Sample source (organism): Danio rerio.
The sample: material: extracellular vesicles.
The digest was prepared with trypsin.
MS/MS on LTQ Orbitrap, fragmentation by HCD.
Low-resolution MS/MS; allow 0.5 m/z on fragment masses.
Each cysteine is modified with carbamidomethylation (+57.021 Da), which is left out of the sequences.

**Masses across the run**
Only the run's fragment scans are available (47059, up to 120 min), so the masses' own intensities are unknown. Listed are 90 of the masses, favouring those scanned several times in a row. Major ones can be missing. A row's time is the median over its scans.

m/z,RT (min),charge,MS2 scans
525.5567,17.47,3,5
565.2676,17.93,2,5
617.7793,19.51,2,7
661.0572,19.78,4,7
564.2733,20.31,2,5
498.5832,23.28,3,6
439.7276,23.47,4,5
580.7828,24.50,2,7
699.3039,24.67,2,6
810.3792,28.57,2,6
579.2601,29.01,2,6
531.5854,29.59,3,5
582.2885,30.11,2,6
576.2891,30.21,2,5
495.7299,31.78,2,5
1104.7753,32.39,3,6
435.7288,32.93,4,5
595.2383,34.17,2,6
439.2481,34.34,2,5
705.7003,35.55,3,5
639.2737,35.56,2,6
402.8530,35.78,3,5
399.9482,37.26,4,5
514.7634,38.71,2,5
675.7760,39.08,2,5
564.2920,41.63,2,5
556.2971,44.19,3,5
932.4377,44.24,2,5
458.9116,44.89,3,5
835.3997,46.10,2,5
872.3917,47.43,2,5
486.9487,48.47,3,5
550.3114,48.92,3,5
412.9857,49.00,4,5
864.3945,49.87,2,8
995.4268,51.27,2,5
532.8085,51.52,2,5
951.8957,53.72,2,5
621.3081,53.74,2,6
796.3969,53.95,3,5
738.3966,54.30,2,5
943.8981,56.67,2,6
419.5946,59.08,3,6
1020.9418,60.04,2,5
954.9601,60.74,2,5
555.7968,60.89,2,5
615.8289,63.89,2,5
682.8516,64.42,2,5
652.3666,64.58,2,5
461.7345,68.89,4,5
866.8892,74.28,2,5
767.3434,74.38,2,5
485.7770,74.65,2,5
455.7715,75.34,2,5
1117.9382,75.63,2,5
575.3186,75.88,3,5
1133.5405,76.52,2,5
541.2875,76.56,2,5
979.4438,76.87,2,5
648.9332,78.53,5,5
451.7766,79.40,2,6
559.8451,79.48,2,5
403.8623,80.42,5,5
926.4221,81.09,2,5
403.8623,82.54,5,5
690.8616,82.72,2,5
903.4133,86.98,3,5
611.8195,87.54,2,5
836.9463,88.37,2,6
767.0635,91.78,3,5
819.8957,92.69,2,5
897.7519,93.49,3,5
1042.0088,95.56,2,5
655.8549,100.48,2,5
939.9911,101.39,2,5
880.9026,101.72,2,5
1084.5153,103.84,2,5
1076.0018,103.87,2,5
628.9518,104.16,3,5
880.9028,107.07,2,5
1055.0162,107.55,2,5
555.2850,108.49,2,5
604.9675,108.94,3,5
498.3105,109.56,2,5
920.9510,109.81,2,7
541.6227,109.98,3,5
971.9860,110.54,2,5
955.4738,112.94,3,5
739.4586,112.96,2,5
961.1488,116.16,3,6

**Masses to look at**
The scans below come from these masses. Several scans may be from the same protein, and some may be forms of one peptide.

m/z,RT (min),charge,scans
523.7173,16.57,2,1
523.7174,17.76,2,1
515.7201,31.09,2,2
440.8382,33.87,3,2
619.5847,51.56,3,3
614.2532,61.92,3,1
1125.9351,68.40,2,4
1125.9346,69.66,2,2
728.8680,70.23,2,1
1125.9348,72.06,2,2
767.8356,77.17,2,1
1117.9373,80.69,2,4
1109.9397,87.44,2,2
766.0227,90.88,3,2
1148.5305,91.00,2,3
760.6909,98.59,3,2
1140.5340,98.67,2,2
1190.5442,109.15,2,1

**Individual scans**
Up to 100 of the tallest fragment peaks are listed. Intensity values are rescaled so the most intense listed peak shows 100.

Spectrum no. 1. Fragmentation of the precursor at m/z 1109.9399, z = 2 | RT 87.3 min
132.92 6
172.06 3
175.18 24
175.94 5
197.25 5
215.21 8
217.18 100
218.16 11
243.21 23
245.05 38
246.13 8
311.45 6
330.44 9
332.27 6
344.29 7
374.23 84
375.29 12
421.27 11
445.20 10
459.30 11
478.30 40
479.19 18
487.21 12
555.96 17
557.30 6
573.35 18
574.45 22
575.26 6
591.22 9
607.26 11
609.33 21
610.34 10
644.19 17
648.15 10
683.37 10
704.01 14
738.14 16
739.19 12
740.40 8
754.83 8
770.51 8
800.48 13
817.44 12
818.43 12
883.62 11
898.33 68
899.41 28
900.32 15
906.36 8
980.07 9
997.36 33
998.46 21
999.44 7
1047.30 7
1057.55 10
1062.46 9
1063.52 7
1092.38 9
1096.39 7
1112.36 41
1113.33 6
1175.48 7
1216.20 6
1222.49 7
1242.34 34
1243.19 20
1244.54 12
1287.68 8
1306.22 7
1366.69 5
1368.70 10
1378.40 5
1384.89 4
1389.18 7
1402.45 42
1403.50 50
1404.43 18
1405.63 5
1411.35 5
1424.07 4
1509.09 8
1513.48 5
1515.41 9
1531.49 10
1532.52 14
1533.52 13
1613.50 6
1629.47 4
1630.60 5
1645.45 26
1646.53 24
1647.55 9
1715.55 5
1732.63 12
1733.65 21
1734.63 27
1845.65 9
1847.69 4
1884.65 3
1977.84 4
Best candidate: MIEISNECMNVCEMGMDR (0.99)
Protein: Crystallin, beta B1,-like 2 (crybb1l2, A7E2K5)
Identified fragments: y1 (175.18); a2 (217.18); b2 (245.05); b3 (374.23); b3 M+1 (375.29); y3 (421.27); a4 (459.30); y4 (478.30); b4 (487.21); b5-17 (557.30); b5 (574.45); b5 M+1 (575.26); y5-18 (591.22); y5 (609.33); y5 M+1 (610.34); y6 (738.14); b7-17 (800.48); b7 (817.44); y7 (898.33); y7 M+1 (899.41); y8 (997.36); y8 M+1 (998.46); b10 (1222.49); y10 (1242.34); y10 M+1 (1243.19); y11 (1402.45); y12-18 (1513.48); y12 (1531.49); y13 (1645.45); y13 M+1 (1646.53); y14-17 (1715.55); y14 (1732.63); y15 (1845.65)

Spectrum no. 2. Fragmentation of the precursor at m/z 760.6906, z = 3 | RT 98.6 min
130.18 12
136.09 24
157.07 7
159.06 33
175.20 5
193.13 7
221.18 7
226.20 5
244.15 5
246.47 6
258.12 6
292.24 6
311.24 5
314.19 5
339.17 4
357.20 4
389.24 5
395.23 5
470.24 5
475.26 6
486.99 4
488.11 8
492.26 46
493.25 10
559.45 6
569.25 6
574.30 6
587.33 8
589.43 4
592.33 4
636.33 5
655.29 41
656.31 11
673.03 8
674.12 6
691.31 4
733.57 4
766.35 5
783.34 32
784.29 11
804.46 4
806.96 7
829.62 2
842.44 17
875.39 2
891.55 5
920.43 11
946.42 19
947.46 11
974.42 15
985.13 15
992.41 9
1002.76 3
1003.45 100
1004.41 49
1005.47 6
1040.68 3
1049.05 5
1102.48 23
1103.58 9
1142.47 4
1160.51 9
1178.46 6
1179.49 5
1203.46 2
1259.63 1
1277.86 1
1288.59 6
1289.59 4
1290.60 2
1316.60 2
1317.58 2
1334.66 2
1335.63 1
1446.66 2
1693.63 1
Best candidate: VGSIMVSCGTWVGYQYPGYR (0.99)
Protein: Crystallin, beta B1,-like 2 (crybb1l2, A7E2K5)
Identified fragments: imm(Y) (136.09); imm(W) (159.06); y1 (175.20); b3 (244.15); b4-18 (339.17); b4 (357.20); y3 (395.23); b5-18 (470.24); y4-17 (475.26); y4 (492.26); y4 M+1 (493.25); b6-18 (569.25); b6 (587.33); y5 (655.29); y6-17 (766.35); y6 (783.34); y6 M+1 (784.29); y7 (946.42); y7 M+1 (947.46); b10-18 (974.42); b10 (992.41); y8 (1003.45); y8 M+1 (1004.41); y9 (1102.48); y9 M+1 (1103.58); b11-18 (1160.51); b11 (1178.46); b11 M+1 (1179.49); y10 (1288.59); y10 M+1 (1289.59); b13-18 (1316.60); b13-18 M+1 (1317.58); b13 (1334.66); b13 M+1 (1335.63); y12 (1446.66); y14 (1693.63)

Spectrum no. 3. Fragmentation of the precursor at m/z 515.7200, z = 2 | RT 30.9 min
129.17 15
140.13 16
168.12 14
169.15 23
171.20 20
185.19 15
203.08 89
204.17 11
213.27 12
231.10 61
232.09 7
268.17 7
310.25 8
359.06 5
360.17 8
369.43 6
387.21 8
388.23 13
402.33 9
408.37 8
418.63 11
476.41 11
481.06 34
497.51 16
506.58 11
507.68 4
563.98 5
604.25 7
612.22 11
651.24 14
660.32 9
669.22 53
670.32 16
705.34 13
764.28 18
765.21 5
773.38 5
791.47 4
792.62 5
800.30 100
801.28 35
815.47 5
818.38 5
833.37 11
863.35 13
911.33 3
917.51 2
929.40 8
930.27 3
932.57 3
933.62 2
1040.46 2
Best candidate: TEMGMGNYK (0.99)
Protein: Crystallin, beta B1,-like 2 (crybb1l2, A7E2K5)
Identified fragments: y1-18 (129.17); a2 (203.08); b2 (231.10); y2 (310.25); y4 (481.06); precursor-18^2+ (506.58); y5 (612.22); y6 (669.22); y6 M+1 (670.32); y7 (800.30); y7 M+1 (801.28); y8-18 (911.33); y8 (929.40); y8 M+1 (930.27)

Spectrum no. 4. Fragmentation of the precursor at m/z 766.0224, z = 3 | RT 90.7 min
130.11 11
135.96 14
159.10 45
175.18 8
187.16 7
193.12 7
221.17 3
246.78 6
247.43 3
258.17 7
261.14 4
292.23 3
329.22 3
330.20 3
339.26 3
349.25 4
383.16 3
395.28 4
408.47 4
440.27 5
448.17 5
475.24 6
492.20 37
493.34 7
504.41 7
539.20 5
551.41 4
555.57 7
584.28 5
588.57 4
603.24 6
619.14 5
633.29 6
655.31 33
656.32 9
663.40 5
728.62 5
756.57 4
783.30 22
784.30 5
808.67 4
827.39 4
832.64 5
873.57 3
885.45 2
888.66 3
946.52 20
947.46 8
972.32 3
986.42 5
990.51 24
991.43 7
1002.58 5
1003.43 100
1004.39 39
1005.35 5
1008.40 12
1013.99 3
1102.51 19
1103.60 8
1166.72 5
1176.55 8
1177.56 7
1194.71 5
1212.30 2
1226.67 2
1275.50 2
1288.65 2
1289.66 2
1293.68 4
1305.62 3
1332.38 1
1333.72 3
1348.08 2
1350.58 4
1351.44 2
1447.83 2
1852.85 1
Against scan 2, the neutral mass is about 16.00 Da heavier. Recurring here: scan 2's y3, y4, y5, y6, y7, y8, y9 and y10. Shifted by that mass: scan 2's b6 to 603.24, b10 to 1008.40, b13 to 1350.58.
Best candidate: VGSIM(+15.99)VSCGTWVGYQYPGYR (0.99)
Protein: Crystallin, beta B1,-like 2 (crybb1l2, A7E2K5)
Identified fragments: imm(Y) (135.96); imm(W) (159.10); y1 (175.18); y4^2+ (246.78); a4 (329.22); b4-18 (339.26); y3 (395.28); y4-17 (475.24); y4 (492.20); y4 M+1 (493.34); b6 (603.24); y5 (655.31); y5 M+1 (656.32); y6 (783.30); y6 M+1 (784.30); y7 (946.52); y7 M+1 (947.46); y8-17 (986.42); b10-18 (990.51); b10-18 M+1 (991.43); y8 (1003.43); y8 M+1 (1004.39); b10 (1008.40); y9 (1102.51); y9 M+1 (1103.60); b11-18 (1176.55); b11-18 M+1 (1177.56); y10 (1288.65); y10 M+1 (1289.66); b12 (1293.68); b13 (1350.58); b13 M+1 (1351.44)

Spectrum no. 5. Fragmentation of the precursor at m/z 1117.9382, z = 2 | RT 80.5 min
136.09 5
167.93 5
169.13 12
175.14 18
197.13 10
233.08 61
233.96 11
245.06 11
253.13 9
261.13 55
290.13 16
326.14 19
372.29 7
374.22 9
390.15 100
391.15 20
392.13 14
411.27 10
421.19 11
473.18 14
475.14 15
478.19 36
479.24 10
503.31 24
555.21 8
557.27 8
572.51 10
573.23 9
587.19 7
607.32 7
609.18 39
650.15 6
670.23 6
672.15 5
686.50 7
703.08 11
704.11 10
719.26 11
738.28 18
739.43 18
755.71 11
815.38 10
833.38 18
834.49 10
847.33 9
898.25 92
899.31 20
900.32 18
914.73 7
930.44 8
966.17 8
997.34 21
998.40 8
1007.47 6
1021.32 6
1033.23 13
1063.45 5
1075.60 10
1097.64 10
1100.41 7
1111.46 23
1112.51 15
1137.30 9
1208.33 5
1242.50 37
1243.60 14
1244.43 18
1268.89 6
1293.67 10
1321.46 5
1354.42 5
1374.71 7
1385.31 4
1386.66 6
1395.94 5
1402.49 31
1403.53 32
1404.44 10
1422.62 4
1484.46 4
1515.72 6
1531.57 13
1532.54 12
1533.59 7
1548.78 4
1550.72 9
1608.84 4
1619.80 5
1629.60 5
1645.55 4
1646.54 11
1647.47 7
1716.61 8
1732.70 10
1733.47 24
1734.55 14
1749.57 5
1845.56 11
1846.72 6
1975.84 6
Against scan 1, this peptide measures about 16.00 Da heavier. Recurring here: scan 1's y7, y8, y10, y11, y12, y13, y14 and y15. Moved by the same mass: that scan's b2 to 261.13, b3 to 390.15, b4 to 503.31, b7 to 833.38.
Best candidate: M(+15.99)IEISNECMNVCEMGMDR (0.99)
Protein: Crystallin, beta B1,-like 2 (crybb1l2, A7E2K5)
Identified fragments: y1 (175.14); a2 (233.08); b2 (261.13); y2 (290.13); b3-18 (372.29); b3 (390.15); b3 M+1 (391.15); y3 (421.19); y4 (478.19); y4 M+1 (479.24); b4 (503.31); b5-17 (573.23); y5 (609.18); y6 (738.28); b7-18 (815.38); b7 (833.38); b7 M+1 (834.49); y7 (898.25); y7 M+1 (899.31); y8 (997.34); y8 M+1 (998.40); y9 (1111.46); y9 M+1 (1112.51); y10 (1242.50); y10 M+1 (1243.60); y11 (1402.49); y11 M+1 (1403.53); y12 (1531.57); y12 M+1 (1532.54); y13 (1645.55); y14 (1732.70); y15 (1845.56); y15 M+1 (1846.72)

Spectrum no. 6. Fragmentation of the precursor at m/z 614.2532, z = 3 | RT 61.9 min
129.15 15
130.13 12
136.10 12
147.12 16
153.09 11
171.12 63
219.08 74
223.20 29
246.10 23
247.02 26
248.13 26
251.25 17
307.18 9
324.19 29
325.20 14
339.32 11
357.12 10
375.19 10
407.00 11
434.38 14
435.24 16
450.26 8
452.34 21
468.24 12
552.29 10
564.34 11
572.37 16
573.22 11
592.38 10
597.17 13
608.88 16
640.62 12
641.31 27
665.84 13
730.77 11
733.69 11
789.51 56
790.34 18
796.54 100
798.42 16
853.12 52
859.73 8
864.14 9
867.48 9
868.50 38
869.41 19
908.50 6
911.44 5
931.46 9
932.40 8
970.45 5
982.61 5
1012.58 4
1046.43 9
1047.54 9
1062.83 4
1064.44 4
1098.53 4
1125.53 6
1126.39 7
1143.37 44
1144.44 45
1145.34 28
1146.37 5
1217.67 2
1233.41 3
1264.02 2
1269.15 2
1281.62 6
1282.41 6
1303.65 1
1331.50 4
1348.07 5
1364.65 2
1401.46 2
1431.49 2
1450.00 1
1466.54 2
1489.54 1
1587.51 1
Best candidate: DMQWHPDGCYTMATK (0.99)
Protein: Crystallin, beta B1,-like 2 (crybb1l2, A7E2K5)
Identified fragments: y1-18 (129.15); imm(Y) (136.10); y1 (147.12); a2 (219.08); b2 (247.02); y2 (248.13); b3-18 (357.12); b3 (375.19); y4 (450.26); b9^2+ (564.34); y10^2+ (572.37); y11^2+ (640.62); y12^2+ (733.69); y8 (931.46); y9 (1046.43); y10-18 (1125.53); y10-17 (1126.39); y10 (1143.37); y12 (1466.54)

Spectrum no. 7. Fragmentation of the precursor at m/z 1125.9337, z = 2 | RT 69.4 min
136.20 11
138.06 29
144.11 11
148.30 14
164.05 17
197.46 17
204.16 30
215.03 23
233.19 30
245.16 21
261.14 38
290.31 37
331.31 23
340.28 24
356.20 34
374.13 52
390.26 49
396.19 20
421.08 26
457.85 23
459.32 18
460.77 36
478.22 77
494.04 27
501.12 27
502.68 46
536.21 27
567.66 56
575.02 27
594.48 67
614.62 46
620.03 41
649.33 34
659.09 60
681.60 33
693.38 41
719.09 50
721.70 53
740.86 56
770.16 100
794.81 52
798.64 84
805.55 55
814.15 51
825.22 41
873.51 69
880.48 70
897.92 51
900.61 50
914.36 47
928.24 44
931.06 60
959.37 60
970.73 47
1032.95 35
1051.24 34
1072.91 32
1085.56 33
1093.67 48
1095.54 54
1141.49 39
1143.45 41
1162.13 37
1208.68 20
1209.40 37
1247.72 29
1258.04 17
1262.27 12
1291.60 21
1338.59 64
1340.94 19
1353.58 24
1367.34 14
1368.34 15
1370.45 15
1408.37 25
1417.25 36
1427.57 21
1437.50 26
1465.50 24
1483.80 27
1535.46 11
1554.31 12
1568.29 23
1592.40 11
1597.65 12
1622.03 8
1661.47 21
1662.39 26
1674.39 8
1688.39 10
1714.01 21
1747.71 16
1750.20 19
Best candidate: MIEISNECM(+15.99)NVCEM(+15.99)GMDR (0.45); M(+15.99)IEISNECMNVCEM(+15.99)GMDR (0.25); M(+15.99)IEISNECM(+15.99)NVCEMGMDR (0.10)
Positional isomers that this scan does not fully resolve.
Protein: Crystallin, beta B1,-like 2 (crybb1l2, A7E2K5), if the peptide is right
Identified fragments for the first candidate: b2 (245.16); y2 (290.31); b3-18 (356.20); b3 (374.13); y3 (421.08); a4 (459.32); y4 (478.22); y7 (914.36); b8-18 (959.37)

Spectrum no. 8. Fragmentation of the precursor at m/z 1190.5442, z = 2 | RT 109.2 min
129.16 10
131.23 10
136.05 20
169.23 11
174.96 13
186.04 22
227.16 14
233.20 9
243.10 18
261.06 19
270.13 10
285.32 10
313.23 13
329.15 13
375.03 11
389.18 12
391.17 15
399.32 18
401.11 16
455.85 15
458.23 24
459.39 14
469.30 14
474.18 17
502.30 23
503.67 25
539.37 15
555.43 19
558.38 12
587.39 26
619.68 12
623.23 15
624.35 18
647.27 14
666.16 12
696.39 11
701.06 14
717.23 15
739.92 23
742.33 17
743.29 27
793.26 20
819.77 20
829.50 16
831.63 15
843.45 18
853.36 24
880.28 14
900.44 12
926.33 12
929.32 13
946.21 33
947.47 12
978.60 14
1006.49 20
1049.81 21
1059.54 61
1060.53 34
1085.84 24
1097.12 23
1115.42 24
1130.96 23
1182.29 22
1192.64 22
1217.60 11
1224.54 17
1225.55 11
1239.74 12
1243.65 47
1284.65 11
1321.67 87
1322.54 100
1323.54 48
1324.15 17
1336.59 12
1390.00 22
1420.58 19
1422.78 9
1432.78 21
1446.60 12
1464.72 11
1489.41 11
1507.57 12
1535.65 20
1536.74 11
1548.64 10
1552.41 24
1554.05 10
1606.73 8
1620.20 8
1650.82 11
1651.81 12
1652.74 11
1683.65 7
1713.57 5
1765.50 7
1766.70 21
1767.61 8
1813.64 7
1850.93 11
Best candidate: KMEIIDDDVPSMYTFGFTDR (0.99)
Protein: Crystallin, beta B1,-like 2 (crybb1l2, A7E2K5)
Identified fragments: imm(Y) (136.05); y1 (174.96); b2-17 (243.10); b3 (389.18); y3 (391.17); a4 (474.18); b4 (502.30); a5 (587.39); y6 (742.33); y7 (843.45); y8 (1006.49); b9 (1059.54); b9 M+1 (1060.53); y10 (1224.54); b11 (1243.65); y11 (1321.67); y12 (1420.58); y13 (1535.65); y13 M+1 (1536.74); y14 (1650.82); y14 M+1 (1651.81); y15 (1765.50)

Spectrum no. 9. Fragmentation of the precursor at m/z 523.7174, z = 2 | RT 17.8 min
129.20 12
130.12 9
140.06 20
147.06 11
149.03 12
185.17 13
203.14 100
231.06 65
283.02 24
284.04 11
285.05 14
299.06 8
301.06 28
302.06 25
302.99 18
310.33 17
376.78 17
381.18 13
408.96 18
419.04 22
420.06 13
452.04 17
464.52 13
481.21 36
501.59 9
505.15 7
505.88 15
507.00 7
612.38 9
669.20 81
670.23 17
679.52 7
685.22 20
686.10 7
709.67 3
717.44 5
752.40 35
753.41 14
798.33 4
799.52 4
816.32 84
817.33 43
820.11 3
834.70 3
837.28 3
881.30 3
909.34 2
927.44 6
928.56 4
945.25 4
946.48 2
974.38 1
Against scan 3, the neutral mass is about 15.99 Da heavier. Shared peaks include scan 3's b2, y2, y4, y5 and y6. Moved by the same mass: that scan's y7 to 816.32, y8 to 945.25.
Best candidate: TEM(+15.99)GMGNYK (0.85); TEMGM(+15.99)GNYK (0.15)
Positional isomers that this scan does not fully resolve.
Protein: Crystallin, beta B1,-like 2 (crybb1l2, A7E2K5)
Identified fragments for the first candidate: y1 (147.06); a2 (203.14); b2 (231.06); y2 (310.33); y7^2+ (408.96); y4 (481.21); y5 (612.38); y6 (669.20); y6 M+1 (670.23); y7-18 (798.33); y7 (816.32); y7 M+1 (817.33); y8-18 (927.44); y8-18 M+1 (928.56); y8 (945.25)

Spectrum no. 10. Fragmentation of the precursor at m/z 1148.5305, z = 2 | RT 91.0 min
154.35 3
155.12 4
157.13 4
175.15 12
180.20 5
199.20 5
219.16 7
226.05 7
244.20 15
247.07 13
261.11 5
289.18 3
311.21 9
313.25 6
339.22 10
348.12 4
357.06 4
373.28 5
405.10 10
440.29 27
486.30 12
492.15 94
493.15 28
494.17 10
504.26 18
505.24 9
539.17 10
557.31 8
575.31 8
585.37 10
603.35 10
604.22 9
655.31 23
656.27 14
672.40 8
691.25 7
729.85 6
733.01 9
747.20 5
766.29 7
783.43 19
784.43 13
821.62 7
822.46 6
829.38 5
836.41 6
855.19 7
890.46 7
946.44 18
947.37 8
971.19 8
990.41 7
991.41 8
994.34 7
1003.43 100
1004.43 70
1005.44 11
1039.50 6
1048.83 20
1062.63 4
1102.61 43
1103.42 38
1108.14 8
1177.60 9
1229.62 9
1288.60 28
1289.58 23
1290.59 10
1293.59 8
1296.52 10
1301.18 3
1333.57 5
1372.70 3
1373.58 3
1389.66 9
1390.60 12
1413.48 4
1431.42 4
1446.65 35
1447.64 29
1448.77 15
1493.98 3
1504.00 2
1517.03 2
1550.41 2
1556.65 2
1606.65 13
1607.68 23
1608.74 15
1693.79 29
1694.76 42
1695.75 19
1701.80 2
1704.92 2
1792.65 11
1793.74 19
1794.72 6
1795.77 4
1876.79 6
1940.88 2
The same neutral mass as scan 4, at another charge and at about the same time. The peaks in common include that scan's y1, y4, y5, y6, y7, y8, y9 and y10.
Best candidate: VGSIM(+15.99)VSCGTWVGYQYPGYR (0.99)
Protein: Crystallin, beta B1,-like 2 (crybb1l2, A7E2K5)
Identified fragments: y1 (175.15); b3-18 (226.05); b3 (244.20); b4-18 (339.22); b5-18 (486.30); y4 (492.15); y4 M+1 (493.15); b5 (504.26); a6 (575.31); b6-18 (585.37); b6 (603.35); y5 (655.31); b7-18 (672.40); y6-17 (766.29); y6 (783.43); y7 (946.44); y7 M+1 (947.37); b10-18 (990.41); b10-17 (991.41); y8 (1003.43); y8 M+1 (1004.43); y9 (1102.61); y10 (1288.60); y10 M+1 (1289.58); b12 (1293.59); b13-17 (1333.57); y11-17 (1372.70); y11-17 M+1 (1373.58); y11 (1389.66); y12 (1446.65); y12 M+1 (1447.64); y13 (1606.65); y14 (1693.79); b18-18 (1940.88)

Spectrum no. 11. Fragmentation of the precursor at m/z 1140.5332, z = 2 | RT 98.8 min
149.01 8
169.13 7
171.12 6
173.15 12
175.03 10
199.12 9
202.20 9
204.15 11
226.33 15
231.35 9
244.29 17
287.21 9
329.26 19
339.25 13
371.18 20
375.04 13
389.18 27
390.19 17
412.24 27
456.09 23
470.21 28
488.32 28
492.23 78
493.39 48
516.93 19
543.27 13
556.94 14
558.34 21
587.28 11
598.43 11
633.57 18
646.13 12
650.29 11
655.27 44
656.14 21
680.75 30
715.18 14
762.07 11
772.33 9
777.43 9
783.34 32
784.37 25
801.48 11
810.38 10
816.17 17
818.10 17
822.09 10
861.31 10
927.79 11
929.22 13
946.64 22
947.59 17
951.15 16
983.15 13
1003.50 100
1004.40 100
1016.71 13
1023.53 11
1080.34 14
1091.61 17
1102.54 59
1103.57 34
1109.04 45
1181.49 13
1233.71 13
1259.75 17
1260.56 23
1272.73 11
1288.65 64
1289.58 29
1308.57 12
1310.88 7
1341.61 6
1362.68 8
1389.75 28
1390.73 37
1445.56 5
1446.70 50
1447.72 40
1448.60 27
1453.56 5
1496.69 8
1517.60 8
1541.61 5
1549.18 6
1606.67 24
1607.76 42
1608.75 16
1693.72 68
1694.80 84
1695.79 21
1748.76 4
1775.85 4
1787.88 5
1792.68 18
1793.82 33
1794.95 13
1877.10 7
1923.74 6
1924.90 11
Same neutral mass as scan 2, at another charge and at about the same time. The peaks in common include scan 2's y4, y5, y6, y8, y9, y10, y12 and y14.
Best candidate: VGSIMVSCGTWVGYQYPGYR (0.99)
Protein: Crystallin, beta B1,-like 2 (crybb1l2, A7E2K5)
Identified fragments: y1 (175.03); a4 (329.26); b4-18 (339.25); b5-18 (470.21); b5 (488.32); y4 (492.23); b6 (587.28); y5 (655.27); y5 M+1 (656.14); y6 (783.34); y8 (1003.50); y9 (1102.54); y9 M+1 (1103.57); y10 (1288.65); y10 M+1 (1289.58); y11 (1389.75); y12 (1446.70); y12 M+1 (1447.72); y13 (1606.67); b15-18 (1607.76); y14 (1693.72); y14 M+1 (1694.80); y15-17 (1775.85); y15 (1792.68); y16 (1923.74); b18-18 (1924.90)

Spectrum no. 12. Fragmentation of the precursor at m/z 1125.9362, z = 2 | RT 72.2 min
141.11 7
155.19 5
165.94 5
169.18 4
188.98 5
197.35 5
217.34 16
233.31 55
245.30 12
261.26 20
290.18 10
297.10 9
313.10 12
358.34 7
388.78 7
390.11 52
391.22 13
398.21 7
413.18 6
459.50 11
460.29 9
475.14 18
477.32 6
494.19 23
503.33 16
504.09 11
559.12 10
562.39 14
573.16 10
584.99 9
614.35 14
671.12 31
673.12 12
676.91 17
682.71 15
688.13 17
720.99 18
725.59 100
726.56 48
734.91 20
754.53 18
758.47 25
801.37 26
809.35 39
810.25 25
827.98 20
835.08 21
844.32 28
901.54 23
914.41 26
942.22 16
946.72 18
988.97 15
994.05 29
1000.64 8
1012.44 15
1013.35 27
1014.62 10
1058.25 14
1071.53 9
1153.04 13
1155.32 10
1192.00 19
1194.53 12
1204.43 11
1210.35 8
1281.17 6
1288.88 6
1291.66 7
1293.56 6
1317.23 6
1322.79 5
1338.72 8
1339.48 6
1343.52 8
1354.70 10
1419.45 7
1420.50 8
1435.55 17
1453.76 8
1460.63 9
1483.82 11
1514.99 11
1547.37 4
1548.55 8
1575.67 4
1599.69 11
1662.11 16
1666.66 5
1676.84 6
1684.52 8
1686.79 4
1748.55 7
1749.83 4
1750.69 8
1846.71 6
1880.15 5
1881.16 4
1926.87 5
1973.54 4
Relative to scan 5, the neutral mass is about 16.00 Da heavier. Recurring here: that scan's b2, b3, b4 and y2. Moved by the same mass: scan 5's y4 to 494.19, y6 to 754.53, y7 to 914.41, y8 to 1013.35, y14 to 1748.55.
Best candidate: M(+15.99)IEISNECMNVCEMGM(+15.99)DR (0.85)
Protein: Crystallin, beta B1,-like 2 (crybb1l2, A7E2K5)
Identified fragments: a2 (233.31); b2 (261.26); y2 (290.18); b3 (390.11); b3 M+1 (391.22); y4-17 (477.32); y4 (494.19); b4 (503.33); a5 (562.39); y6 (754.53); y7 (914.41); y8 (1013.35); y14 (1748.55)

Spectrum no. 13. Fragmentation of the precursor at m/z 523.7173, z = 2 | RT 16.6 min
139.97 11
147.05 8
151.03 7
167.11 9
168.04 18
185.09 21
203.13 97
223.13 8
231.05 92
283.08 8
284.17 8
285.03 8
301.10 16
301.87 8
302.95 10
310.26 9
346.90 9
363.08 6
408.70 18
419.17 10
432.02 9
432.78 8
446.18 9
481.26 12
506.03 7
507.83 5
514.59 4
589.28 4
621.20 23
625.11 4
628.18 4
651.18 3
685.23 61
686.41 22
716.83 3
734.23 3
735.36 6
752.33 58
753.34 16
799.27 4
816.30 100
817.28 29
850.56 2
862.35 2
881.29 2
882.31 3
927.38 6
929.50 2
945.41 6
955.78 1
The same precursor as scan 9. A modification may sit on another residue here, which would move the fragments between the two sites. Shared peaks include that scan's b2, y1, y2, y4, y7, y7^2+ and y8.
Best candidate: TEMGM(+15.99)GNYK (0.99)
Protein: Crystallin, beta B1,-like 2 (crybb1l2, A7E2K5)
Identified fragments: y1 (147.05); a2 (203.13); b2 (231.05); y2 (310.26); y7^2+ (408.70); b4 (419.17); y4 (481.26); y5 (628.18); y6 (685.23); y6 M+1 (686.41); y7-17 (799.27); y7 (816.30); y7 M+1 (817.28); b8-18 (882.31); y8-18 (927.38); y8 (945.41)

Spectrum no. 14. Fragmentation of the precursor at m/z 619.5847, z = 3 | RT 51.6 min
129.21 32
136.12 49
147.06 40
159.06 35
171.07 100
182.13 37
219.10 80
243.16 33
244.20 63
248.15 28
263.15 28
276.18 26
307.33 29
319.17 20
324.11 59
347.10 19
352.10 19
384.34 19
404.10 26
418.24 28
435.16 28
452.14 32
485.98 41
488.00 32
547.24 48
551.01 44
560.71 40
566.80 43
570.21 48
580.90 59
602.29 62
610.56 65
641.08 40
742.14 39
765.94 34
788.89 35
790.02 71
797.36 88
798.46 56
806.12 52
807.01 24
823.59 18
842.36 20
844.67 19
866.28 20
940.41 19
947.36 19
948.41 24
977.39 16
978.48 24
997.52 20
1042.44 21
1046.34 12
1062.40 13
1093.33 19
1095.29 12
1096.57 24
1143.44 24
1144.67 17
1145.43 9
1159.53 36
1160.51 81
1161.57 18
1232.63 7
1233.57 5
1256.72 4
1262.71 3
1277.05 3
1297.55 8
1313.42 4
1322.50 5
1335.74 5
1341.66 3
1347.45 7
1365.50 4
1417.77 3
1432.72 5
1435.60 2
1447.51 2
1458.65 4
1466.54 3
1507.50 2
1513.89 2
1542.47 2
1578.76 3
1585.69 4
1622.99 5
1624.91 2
Compared with scan 6, this peptide measures about 15.99 Da heavier. Recurring here: scan 6's y1, y2, y9, y11^2+ and y12. Moved by the same mass: scan 6's b2 to 263.15.
Best candidate: DM(+15.99)QWHPDGCYTMATK (0.75); DMQWHPDGCYTM(+15.99)ATK (0.25)
Positional isomers that this scan does not fully resolve.
Protein: Crystallin, beta B1,-like 2 (crybb1l2, A7E2K5)
Identified fragments for the first candidate: y1-18 (129.21); imm(Y) (136.12); y1 (147.06); imm(W) (159.06); y2 (248.15); b2 (263.15); y5^2+ (276.18); y3 (319.17); y5 (551.01); y11^2+ (641.08); y9 (1046.34); y10 or b9 (1143.44); y12 (1466.54)

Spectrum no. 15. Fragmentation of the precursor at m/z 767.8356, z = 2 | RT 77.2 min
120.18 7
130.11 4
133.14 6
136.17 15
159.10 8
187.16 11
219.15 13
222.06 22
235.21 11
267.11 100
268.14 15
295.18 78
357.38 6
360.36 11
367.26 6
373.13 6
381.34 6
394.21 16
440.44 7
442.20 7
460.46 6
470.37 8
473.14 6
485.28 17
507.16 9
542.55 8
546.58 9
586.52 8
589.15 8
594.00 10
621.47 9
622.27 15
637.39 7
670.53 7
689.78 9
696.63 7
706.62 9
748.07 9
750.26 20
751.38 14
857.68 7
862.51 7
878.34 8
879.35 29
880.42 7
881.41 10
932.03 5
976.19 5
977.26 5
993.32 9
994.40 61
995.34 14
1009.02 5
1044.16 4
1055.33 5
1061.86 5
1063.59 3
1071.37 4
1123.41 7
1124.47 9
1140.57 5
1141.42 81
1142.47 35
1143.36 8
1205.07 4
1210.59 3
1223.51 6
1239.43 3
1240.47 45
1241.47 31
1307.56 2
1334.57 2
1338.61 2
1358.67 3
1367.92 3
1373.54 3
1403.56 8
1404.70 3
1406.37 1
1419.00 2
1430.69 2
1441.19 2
Best candidate: MYVFDQEN(+0.98)FQGR (0.95)
Protein: Crystallin, beta B1,-like 2 (crybb1l2, A7E2K5)
Identified fragments: imm(F) (120.18); imm(Y) (136.17); a2 (267.11); b2 (295.18); y3 (360.36); b3 (394.21); y7^2+ (440.44); y4 (507.16); y5 (622.27); y7 (879.35); y7 M+1 (880.42); y8 (994.40); y8 M+1 (995.34); y9-18 (1123.41); y9-17 (1124.47); y9 (1141.42); y9 M+1 (1142.47); y10-17 (1223.51); y10 (1240.47); y10 M+1 (1241.47); y11 (1403.56); y11 M+1 (1404.70)

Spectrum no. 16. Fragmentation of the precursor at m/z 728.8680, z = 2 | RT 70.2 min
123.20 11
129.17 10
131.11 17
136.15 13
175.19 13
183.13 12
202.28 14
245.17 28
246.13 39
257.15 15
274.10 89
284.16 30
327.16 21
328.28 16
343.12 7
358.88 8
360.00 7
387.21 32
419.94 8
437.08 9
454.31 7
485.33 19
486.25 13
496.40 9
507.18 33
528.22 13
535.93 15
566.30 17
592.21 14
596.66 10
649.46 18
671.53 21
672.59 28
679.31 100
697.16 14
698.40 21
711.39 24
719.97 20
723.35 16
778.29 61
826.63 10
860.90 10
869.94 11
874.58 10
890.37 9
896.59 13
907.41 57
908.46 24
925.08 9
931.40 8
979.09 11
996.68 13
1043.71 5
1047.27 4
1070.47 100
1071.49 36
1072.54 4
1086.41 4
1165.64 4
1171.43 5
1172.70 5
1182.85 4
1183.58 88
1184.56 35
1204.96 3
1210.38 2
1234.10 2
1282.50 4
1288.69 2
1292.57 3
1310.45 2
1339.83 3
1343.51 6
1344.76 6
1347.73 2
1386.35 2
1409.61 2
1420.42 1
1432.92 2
Best candidate: ICLYEVGDFKGR (0.99)
Protein: Crystallin, beta B1,-like 2 (crybb1l2, A7E2K5)
Identified fragments: imm(Y) (136.15); y1 (175.19); a2 (246.13); b2 (274.10); y3-17 (343.12); b3 (387.21); y8^2+ (454.31); y4 (507.18); y9^2+ (535.93); y10^2+ (592.21); y11^2+ (672.59); y6 or b5 (679.31); precursor-18^2+ (719.97); y7 or b6 (778.29); y8-17 (890.37); y8 (907.41); y8 M+1 (908.46); y9 (1070.47); y9 M+1 (1071.49); y10-18 (1165.64); y10 (1183.58); y10 M+1 (1184.56); b11 (1282.50); y11 (1343.51)

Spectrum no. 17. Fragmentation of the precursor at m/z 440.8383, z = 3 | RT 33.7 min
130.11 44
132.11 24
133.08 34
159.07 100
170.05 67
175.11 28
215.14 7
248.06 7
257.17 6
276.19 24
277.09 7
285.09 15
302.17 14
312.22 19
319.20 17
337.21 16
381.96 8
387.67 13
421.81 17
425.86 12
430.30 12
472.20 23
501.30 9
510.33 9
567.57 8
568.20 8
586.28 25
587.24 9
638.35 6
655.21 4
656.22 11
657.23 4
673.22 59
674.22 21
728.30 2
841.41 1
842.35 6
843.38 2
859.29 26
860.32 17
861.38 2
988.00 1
Best candidate: WDCWSNCHR (0.99)
Protein: Crystallin, beta B1,-like 2 (crybb1l2, A7E2K5)
Identified fragments: imm(W) (159.07); y1 (175.11); b2 (302.17); y2 (312.22); y5^2+ (337.21); y6^2+ (430.30); y3 (472.20); y7-18^2+ (501.30); y7^2+ (510.33); y8^2+ (567.57); y4 (586.28); y4 M+1 (587.24); y5-18 (655.21); y5-17 (656.22); y5-17 M+1 (657.23); y5 (673.22); y5 M+1 (674.22); y6-17 (842.35); y6-17 M+1 (843.38); y6 (859.29); y6 M+1 (860.32)

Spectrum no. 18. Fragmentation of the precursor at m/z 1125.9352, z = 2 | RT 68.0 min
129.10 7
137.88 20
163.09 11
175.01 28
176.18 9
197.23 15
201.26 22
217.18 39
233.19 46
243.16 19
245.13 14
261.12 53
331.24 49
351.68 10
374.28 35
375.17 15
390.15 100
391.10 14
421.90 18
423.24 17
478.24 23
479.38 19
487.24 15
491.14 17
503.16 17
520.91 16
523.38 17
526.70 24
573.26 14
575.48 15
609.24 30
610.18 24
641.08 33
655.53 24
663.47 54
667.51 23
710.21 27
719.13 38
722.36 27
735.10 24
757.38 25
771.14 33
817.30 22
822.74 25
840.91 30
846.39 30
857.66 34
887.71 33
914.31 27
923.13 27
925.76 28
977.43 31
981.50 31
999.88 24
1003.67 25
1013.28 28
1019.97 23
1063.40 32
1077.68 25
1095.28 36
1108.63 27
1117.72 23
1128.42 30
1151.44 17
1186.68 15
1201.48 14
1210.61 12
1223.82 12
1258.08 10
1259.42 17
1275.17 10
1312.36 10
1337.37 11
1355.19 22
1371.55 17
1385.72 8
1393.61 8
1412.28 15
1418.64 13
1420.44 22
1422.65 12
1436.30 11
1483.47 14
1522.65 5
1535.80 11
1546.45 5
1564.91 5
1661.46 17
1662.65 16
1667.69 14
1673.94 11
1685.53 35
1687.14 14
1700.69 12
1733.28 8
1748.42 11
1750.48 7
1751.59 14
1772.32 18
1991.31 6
Same precursor as scan 12, but 4 min earlier. A modification may sit on another residue here, which would move the fragments between the two sites. The peaks in common include scan 12's b2, b3, b4, y7, y8 and y14.
Best candidate: M(+15.99)IEISNECMNVCEM(+15.99)GMDR (0.85); MIEISNECM(+15.99)NVCEM(+15.99)GMDR (0.05)
Positional isomers that this scan does not fully resolve.
Protein: Crystallin, beta B1,-like 2 (crybb1l2, A7E2K5)
Identified fragments for the first candidate: y1 (175.01); a2 (233.19); b2-18 (243.16); b2 (261.12); b3 (390.15); b3 M+1 (391.10); y4 (478.24); b4 (503.16); y7 (914.31); y8 (1013.28); b11 (1337.37); y11 (1418.64); y13 (1661.46); y13 M+1 (1662.65); y14 (1748.42)

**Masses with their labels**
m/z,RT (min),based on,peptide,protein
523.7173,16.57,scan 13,TEMGM(+15.99)GNYK,crybb1l2
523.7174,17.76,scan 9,TEM(+15.99)GMGNYK (site uncertain),crybb1l2
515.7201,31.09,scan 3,TEMGMGNYK,crybb1l2
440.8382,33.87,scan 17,WDCWSNCHR,crybb1l2
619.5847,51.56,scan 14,DM(+15.99)QWHPDGCYTMATK (site uncertain),crybb1l2
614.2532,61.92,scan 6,DMQWHPDGCYTMATK,crybb1l2
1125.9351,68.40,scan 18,M(+15.99)IEISNECMNVCEM(+15.99)GMDR (site uncertain),crybb1l2
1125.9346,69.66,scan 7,MIEISNECM(+15.99)NVCEM(+15.99)GMDR (only a guess),"crybb1l2, if the peptide is right"
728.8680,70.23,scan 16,ICLYEVGDFKGR,crybb1l2
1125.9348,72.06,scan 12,M(+15.99)IEISNECMNVCEMGM(+15.99)DR,crybb1l2
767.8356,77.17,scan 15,MYVFDQEN(+0.98)FQGR,crybb1l2
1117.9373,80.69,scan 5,M(+15.99)IEISNECMNVCEMGMDR,crybb1l2
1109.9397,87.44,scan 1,MIEISNECMNVCEMGMDR,crybb1l2
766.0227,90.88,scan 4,VGSIM(+15.99)VSCGTWVGYQYPGYR,crybb1l2
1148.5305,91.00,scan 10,VGSIM(+15.99)VSCGTWVGYQYPGYR,crybb1l2
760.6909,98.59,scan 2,VGSIMVSCGTWVGYQYPGYR,crybb1l2
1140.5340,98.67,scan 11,VGSIMVSCGTWVGYQYPGYR,crybb1l2
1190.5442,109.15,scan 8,KMEIIDDDVPSMYTFGFTDR,crybb1l2

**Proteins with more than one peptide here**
- Scans 1, 2, 3, 4, 5, 6, 8, 9, 10, 11, 12, 13, 14, 15, 16, 17 and 18: 8 peptides of Crystallin, beta B1,-like 2 (crybb1l2, A7E2K5). These scans cover residues 25-63, 97-105, 124-175 and 207-221 of its 221 residues. Scan 7 may belong here too.